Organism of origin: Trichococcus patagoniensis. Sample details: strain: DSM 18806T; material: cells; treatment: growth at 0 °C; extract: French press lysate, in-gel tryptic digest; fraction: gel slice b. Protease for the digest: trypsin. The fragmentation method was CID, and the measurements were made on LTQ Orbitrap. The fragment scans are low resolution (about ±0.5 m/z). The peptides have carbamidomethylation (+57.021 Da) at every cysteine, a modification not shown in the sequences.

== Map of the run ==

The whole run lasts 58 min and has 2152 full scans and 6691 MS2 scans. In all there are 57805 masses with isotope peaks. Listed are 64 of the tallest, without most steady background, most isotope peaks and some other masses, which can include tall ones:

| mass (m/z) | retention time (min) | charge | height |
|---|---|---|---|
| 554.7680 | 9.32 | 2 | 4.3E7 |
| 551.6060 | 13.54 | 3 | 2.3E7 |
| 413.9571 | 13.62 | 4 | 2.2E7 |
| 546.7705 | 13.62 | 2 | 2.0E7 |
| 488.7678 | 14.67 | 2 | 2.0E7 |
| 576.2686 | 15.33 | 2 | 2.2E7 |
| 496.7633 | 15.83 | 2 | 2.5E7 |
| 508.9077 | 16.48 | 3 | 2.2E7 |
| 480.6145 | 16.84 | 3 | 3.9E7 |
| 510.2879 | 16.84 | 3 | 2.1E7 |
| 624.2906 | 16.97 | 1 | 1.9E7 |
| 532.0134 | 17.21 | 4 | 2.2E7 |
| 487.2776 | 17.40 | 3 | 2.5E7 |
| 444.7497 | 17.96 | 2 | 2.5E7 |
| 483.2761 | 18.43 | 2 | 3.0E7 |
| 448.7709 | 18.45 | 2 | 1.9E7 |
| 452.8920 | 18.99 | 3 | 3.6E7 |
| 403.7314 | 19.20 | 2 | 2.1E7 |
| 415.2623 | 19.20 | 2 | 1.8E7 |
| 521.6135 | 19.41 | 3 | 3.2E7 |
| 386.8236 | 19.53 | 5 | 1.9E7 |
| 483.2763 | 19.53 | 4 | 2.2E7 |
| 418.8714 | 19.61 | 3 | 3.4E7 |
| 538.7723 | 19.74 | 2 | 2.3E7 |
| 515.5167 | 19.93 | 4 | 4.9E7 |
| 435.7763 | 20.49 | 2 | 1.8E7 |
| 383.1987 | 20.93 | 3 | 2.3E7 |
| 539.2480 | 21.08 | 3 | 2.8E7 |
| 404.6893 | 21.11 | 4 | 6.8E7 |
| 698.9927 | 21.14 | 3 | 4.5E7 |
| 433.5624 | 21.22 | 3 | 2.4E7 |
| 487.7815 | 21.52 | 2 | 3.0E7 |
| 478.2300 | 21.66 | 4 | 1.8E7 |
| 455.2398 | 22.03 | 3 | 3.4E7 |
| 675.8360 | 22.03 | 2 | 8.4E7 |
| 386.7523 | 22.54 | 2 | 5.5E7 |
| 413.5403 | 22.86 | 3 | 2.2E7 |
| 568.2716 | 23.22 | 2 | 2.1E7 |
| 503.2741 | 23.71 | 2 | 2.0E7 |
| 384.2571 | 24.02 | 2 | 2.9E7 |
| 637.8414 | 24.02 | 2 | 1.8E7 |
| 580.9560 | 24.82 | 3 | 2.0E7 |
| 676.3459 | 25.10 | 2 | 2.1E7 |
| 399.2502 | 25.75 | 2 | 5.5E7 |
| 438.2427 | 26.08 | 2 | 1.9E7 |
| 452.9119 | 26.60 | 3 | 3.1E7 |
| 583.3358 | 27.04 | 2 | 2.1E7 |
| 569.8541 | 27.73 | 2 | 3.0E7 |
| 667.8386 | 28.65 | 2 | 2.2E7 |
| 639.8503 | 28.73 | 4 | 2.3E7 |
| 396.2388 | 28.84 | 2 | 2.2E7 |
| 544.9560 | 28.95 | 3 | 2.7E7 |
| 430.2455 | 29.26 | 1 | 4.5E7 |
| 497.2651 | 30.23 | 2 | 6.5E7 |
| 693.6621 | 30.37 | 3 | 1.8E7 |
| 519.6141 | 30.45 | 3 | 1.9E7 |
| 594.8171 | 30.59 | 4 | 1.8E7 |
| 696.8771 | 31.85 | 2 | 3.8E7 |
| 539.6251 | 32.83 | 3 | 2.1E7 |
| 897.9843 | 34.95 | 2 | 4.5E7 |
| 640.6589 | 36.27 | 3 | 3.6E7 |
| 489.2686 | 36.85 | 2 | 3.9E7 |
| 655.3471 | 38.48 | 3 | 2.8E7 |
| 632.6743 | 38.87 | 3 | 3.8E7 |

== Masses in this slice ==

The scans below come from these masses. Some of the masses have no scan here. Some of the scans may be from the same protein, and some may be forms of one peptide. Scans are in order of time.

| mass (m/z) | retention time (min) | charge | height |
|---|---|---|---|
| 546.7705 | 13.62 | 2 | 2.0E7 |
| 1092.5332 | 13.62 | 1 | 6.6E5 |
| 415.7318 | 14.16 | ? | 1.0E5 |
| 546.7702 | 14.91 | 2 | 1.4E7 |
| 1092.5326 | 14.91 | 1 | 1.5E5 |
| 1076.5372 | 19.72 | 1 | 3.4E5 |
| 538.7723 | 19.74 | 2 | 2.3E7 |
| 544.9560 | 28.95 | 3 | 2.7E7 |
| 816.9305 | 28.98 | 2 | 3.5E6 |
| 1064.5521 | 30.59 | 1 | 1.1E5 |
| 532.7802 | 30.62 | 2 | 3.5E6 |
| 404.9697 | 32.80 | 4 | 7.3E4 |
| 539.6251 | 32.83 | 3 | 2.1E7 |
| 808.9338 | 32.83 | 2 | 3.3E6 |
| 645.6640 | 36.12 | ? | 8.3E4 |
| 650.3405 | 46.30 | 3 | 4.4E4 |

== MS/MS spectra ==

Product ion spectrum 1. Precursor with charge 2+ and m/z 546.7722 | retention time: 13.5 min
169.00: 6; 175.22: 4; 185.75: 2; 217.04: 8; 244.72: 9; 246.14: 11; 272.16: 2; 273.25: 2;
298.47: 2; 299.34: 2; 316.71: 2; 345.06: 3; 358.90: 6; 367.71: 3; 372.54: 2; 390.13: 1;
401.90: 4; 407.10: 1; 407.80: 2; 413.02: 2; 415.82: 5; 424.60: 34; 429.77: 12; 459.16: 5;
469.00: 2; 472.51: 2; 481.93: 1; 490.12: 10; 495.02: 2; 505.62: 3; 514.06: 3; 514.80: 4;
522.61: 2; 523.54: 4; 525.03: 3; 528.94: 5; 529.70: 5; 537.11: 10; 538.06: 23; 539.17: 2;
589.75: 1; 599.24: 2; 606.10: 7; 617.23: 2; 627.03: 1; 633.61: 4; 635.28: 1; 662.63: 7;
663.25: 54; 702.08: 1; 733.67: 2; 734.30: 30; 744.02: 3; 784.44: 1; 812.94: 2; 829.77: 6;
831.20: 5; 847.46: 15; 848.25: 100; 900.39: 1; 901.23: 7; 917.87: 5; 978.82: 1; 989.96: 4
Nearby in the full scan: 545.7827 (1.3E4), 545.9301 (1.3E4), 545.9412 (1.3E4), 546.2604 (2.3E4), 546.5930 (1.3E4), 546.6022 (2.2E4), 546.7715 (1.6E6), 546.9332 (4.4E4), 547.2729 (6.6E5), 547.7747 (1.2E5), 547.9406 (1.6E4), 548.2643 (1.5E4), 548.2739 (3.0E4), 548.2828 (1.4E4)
Candidate: LMNAGM(ox)NVAR
Conf.: very strong, 99%
Source protein: Pyruvate kinase (C8U37_10753, A0A2T5ILI6)
Peak assignments:
217.04	a2
244.72	b2
246.14	y2
345.06	y3
367.71	y7^2+
424.60	y8^2+
429.77	b4
459.16	y4
490.12	y9^2+
617.23	b6-NH3
663.25	y6
734.30	y7
831.20	y8-NH3
847.46	b8
848.25	y8
901.23	b9-NH3

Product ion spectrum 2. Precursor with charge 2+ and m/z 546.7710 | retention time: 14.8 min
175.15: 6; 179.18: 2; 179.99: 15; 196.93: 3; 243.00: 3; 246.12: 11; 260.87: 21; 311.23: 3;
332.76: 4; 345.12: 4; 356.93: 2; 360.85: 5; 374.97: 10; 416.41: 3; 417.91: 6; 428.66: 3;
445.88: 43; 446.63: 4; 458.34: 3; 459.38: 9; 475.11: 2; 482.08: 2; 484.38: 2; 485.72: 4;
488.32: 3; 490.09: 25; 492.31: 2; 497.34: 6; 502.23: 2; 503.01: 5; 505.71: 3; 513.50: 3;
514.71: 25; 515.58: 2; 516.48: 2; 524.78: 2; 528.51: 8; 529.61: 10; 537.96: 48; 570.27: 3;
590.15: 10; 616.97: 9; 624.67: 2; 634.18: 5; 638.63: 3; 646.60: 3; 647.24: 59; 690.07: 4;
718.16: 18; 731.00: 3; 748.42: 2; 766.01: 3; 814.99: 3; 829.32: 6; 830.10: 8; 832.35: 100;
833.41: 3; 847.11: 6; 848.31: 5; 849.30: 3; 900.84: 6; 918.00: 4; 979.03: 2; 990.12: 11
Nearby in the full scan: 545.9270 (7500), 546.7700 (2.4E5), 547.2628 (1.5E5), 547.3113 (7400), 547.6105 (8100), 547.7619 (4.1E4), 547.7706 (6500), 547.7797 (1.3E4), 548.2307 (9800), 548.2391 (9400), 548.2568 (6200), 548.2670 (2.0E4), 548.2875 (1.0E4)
Same precursor as scan 1. A modification may sit on another residue here, which would move the fragments between the two sites. The peaks in common include that scan's b8, y2, y3, y4 and y9^2+.
Candidate: LM(ox)NAGMNVAR
Conf.: very strong, 99%
Source protein: Pyruvate kinase (C8U37_10753, A0A2T5ILI6)
Peak assignments:
175.15	y1
243.00	b2-H2O
246.12	y2
260.87	b2
345.12	y3
374.97	b3
445.88	b4
459.38	y4
475.11	a5
490.09	y9^2+
503.01	b5
537.96	p-H2O^2+
590.15	y5
616.97	b6-NH3
634.18	b6
647.24	y6
718.16	y7
829.32	b8-H2O
830.10	b8-NH3
832.35	y8
833.41	y8 isotope
847.11	b8

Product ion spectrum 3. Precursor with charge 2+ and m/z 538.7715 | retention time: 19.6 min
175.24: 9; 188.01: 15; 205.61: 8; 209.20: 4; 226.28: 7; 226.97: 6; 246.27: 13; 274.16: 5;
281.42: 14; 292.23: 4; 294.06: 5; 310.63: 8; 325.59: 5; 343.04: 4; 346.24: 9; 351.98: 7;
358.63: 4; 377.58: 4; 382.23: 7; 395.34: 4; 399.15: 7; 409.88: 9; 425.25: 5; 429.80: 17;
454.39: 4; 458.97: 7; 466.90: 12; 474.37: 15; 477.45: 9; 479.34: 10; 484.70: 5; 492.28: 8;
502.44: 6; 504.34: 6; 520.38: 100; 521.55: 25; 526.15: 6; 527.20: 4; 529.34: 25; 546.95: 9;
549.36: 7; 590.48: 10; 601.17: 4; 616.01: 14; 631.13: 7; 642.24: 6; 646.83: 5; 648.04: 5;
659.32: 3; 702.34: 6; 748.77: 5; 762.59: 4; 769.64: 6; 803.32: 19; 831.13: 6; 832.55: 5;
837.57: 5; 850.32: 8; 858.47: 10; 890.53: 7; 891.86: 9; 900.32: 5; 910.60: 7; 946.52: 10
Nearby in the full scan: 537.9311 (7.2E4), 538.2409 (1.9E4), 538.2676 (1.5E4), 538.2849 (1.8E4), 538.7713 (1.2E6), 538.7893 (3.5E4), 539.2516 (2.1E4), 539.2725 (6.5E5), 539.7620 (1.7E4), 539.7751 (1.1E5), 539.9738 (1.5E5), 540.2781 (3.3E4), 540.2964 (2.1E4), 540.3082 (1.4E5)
Relative to scan 2, the neutral mass is about 16.00 Da lighter. The peaks in common include scan 2's y1, y2, y5 and y8.
Candidate: LMNAGMNVAR
Conf.: strong, 90%
Source protein: Pyruvate kinase (C8U37_10753, A0A2T5ILI6)
Peak assignments:
175.24	y1
246.27	y2
590.48	y5
832.55	y8
946.52	y9-NH3

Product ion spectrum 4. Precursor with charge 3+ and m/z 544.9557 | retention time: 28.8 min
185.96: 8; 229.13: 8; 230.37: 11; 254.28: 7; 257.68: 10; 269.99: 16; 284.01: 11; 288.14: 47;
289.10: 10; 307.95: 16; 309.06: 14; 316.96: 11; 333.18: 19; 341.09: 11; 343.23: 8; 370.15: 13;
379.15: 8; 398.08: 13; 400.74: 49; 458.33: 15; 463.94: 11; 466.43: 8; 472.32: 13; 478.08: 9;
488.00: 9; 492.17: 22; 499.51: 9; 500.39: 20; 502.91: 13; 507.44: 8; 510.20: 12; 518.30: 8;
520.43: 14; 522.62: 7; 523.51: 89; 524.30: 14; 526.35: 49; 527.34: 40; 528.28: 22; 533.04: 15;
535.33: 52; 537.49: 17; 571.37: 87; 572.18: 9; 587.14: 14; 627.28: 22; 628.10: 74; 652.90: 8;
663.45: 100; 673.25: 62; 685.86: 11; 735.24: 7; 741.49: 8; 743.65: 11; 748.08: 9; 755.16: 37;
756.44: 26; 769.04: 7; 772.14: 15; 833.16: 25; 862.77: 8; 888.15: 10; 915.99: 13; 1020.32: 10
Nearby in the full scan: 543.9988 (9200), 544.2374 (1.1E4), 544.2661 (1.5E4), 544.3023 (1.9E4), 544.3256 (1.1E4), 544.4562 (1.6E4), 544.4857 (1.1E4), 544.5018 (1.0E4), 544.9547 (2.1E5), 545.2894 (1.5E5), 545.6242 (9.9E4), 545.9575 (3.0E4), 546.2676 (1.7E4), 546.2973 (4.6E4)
Candidate: M(ox)CAILLDTKGPEIR
Conf.: very strong, 99%
Source protein: Pyruvate kinase (C8U37_10753, A0A2T5ILI6)
Peak assignments:
257.68	y4^2+
288.14	y2
307.95	b2
379.15	b3
400.74	y7^2+
458.33	y8^2+
492.17	b4
522.62	b9-H2O^2+
571.37	y5 or y10^2+
587.14	b5-H2O
628.10	y11^2+
663.45	y12^2+
673.25	b12^2+
743.65	y13^2+
833.16	b7

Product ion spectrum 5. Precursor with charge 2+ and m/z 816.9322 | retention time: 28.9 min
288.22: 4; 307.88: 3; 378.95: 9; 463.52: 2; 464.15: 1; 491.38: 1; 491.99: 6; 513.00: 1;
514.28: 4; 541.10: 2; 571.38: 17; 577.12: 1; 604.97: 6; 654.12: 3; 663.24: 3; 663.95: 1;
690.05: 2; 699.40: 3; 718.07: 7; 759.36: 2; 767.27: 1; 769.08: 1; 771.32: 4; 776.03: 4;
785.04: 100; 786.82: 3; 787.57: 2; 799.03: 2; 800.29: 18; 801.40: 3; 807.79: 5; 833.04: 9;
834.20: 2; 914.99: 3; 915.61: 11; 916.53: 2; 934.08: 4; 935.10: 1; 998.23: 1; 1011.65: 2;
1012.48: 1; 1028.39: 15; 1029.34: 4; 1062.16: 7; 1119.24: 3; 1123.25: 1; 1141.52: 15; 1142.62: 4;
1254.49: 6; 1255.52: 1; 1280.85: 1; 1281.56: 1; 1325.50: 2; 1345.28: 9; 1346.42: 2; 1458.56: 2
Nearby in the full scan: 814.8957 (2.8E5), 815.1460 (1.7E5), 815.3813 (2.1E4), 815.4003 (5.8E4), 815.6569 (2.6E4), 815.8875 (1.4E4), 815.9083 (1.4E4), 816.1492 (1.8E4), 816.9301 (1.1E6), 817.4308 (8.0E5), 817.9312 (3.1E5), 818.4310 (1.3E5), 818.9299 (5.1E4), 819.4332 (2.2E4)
The same neutral mass as scan 4, in a different charge state and at about the same time. Recurring here: scan 4's b2, b3, b4, b7, y2 and y12^2+.
Candidate: M(ox)CAILLDTKGPEIR
Conf.: very strong, 99%
Source protein: Pyruvate kinase (C8U37_10753, A0A2T5ILI6)
Peak assignments:
288.22	y2
307.88	b2
378.95	b3
491.99	b4
514.28	y4
571.38	y10^2+ or y5
604.97	b5
663.24	y12^2+
699.40	y6
718.07	b6
800.29	y7
801.40	y7 isotope
807.79	p-H2O^2+
833.04	b7
834.20	b7 isotope
915.61	y8
916.53	y8 isotope
934.08	b8
935.10	b8 isotope
1028.39	y9
1029.34	y9 isotope
1062.16	b9
1119.24	b10
1141.52	y10
1142.62	y10 isotope
1254.49	y11
1255.52	y11 isotope
1325.50	y12
1345.28	b12
1346.42	b12 isotope
1458.56	b13

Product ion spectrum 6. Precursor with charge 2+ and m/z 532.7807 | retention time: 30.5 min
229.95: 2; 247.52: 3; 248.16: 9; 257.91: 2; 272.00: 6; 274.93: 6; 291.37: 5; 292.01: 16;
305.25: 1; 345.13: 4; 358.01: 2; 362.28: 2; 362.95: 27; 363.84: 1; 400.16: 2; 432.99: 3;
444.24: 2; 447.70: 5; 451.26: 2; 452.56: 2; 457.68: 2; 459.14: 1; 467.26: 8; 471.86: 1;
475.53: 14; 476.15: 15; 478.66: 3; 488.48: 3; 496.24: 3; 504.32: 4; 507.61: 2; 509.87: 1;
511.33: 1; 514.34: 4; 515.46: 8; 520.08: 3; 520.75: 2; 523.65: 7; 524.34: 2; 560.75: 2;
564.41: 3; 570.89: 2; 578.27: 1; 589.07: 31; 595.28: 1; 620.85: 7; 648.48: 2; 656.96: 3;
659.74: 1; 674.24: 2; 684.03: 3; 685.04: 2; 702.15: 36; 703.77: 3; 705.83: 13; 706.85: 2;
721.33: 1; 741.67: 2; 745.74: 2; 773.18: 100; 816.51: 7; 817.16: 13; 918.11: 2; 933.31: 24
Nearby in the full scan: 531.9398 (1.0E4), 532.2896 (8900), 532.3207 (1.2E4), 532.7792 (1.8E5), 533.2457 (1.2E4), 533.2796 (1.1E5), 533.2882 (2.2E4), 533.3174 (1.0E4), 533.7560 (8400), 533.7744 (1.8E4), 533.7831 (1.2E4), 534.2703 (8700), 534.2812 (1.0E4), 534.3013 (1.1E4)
Candidate: MCAILLDTK
Conf.: very strong, 99%
Source protein: Pyruvate kinase (C8U37_10753, A0A2T5ILI6)
Peak assignments:
248.16	y2
292.01	b2
362.95	b3 or y3
467.26	y8^2+
476.15	y4
523.65	p-H2O^2+
589.07	y5 or b5
674.24	a6
702.15	y6 or b6
773.18	y7
817.16	b7
933.31	y8

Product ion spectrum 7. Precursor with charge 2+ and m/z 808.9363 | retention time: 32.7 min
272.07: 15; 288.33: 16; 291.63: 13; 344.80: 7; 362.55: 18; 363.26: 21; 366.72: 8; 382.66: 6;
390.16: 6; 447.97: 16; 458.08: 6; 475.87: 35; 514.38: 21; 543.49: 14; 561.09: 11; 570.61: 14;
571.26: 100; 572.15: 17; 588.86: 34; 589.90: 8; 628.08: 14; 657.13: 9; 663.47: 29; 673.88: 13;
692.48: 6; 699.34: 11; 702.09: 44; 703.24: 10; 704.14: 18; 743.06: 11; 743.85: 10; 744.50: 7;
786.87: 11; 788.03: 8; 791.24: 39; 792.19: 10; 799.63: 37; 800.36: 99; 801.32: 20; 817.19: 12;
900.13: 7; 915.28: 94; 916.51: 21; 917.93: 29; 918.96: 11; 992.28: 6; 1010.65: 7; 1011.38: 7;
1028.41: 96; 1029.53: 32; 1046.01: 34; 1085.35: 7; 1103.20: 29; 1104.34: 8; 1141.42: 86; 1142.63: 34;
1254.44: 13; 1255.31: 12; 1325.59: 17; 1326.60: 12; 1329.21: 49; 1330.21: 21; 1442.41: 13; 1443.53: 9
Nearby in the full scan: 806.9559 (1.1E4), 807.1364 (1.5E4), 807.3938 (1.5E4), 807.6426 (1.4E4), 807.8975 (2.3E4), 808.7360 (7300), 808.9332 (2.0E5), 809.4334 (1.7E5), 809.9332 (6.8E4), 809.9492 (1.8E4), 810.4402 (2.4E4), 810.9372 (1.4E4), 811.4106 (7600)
Compared with scan 4, this peptide measures about 15.99 Da lighter. The peaks in common include that scan's y12^2+. Shifted by that mass: that scan's b2 to 291.63, b4 to 475.87, b7 to 817.19.
Candidate: MCAILLDTKGPEIR
Conf.: very strong, 99%
Source protein: Pyruvate kinase (C8U37_10753, A0A2T5ILI6)
Peak assignments:
291.63	b2
344.80	b3-H2O
447.97	a4
475.87	b4
561.09	a5
571.26	y5 or y10^2+
588.86	b5
589.90	b5 isotope
663.47	y12^2+
699.34	y6
702.09	b6
703.24	b6 isotope
799.63	p-H2O^2+
817.19	b7
900.13	b8-H2O
915.28	y8
1011.38	y9-NH3
1028.41	y9
1029.53	y9 isotope
1085.35	b10-H2O
1103.20	b10
1104.34	b10 isotope
1141.42	y10
1254.44	y11
1255.31	y11 isotope
1325.59	y12
1326.60	y12 isotope
1329.21	b12
1330.21	b12 isotope
1442.41	b13
1443.53	b13 isotope

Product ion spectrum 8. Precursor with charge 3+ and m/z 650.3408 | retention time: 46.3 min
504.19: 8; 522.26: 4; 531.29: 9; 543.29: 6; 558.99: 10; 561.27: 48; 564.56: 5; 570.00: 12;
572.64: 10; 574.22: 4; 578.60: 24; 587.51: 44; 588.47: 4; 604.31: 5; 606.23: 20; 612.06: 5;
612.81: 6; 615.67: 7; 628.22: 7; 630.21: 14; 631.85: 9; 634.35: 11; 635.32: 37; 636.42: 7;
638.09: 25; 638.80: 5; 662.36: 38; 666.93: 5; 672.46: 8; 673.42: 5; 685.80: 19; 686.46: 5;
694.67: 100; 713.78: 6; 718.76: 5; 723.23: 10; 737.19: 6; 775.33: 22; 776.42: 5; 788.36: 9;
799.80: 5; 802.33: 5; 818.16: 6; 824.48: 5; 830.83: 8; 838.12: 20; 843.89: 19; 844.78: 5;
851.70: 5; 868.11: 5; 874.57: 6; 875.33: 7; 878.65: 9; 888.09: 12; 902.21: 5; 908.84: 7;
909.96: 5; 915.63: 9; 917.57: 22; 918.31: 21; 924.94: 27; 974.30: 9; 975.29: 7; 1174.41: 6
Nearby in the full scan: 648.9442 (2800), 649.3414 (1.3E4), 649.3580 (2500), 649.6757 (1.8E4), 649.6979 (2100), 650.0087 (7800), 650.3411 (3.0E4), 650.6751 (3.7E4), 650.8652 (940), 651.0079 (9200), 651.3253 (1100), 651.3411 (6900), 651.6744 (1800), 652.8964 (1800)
Candidate: TN(deam)NMKDGIVSLITGETVR
Conf.: weak, 60%
Alternative assignments: TNN(deam)MKDGIVSLITGETVR (very weak, 35%)
Source protein: Pyruvate kinase (C8U37_10753, A0A2T5ILI6)
Peak assignments (first sequence):
504.19	y4
531.29	b10^2+
543.29	y5-H2O
561.27	y5
578.60	y16^3+ or b11-H2O^2+
587.51	b11^2+
635.32	b12-H2O^2+
662.36	y6
685.80	b13-H2O^2+
694.67	b13^2+
723.23	b14^2+
775.33	y7
776.42	y7 isotope
788.36	b15^2+
875.33	b8
888.09	b17^2+
915.63	y17-H2O^2+
924.94	y17^2+
974.30	b9
975.29	b9 isotope
1174.41	b11

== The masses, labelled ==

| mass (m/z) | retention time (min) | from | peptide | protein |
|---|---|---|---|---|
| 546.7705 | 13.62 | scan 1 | LMNAGM(ox)NVAR | Pyruvate kinase (A0A2T5ILI6) |
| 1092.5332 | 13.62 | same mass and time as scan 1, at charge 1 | LMNAGM(ox)NVAR | Pyruvate kinase (A0A2T5ILI6) |
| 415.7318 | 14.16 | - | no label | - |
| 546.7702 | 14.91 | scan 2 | LM(ox)NAGMNVAR | Pyruvate kinase (A0A2T5ILI6) |
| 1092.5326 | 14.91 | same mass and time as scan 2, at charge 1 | LM(ox)NAGMNVAR | Pyruvate kinase (A0A2T5ILI6) |
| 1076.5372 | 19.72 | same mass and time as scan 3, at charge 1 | LMNAGMNVAR | Pyruvate kinase (A0A2T5ILI6) |
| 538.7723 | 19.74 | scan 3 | LMNAGMNVAR | Pyruvate kinase (A0A2T5ILI6) |
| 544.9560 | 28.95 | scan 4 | M(ox)CAILLDTKGPEIR | Pyruvate kinase (A0A2T5ILI6) |
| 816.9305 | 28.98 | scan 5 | M(ox)CAILLDTKGPEIR | Pyruvate kinase (A0A2T5ILI6) |
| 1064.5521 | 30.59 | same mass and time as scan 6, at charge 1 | MCAILLDTK | Pyruvate kinase (A0A2T5ILI6) |
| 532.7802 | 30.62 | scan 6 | MCAILLDTK | Pyruvate kinase (A0A2T5ILI6) |
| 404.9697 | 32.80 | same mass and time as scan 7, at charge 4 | MCAILLDTKGPEIR | Pyruvate kinase (A0A2T5ILI6) |
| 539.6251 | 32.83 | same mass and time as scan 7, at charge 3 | MCAILLDTKGPEIR | Pyruvate kinase (A0A2T5ILI6) |
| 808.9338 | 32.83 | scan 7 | MCAILLDTKGPEIR | Pyruvate kinase (A0A2T5ILI6) |
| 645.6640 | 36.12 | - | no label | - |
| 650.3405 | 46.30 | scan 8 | TN(deam)NMKDGIVSLITGETVR (site uncertain) | Pyruvate kinase (A0A2T5ILI6) |

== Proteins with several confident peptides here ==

- Scans 1, 2, 3, 4, 5, 6, 7 and 8: 4 peptides of Pyruvate kinase (C8U37_10753, A0A2T5ILI6). These scans cover residues 23-32 and 60-91 of its 585 residues.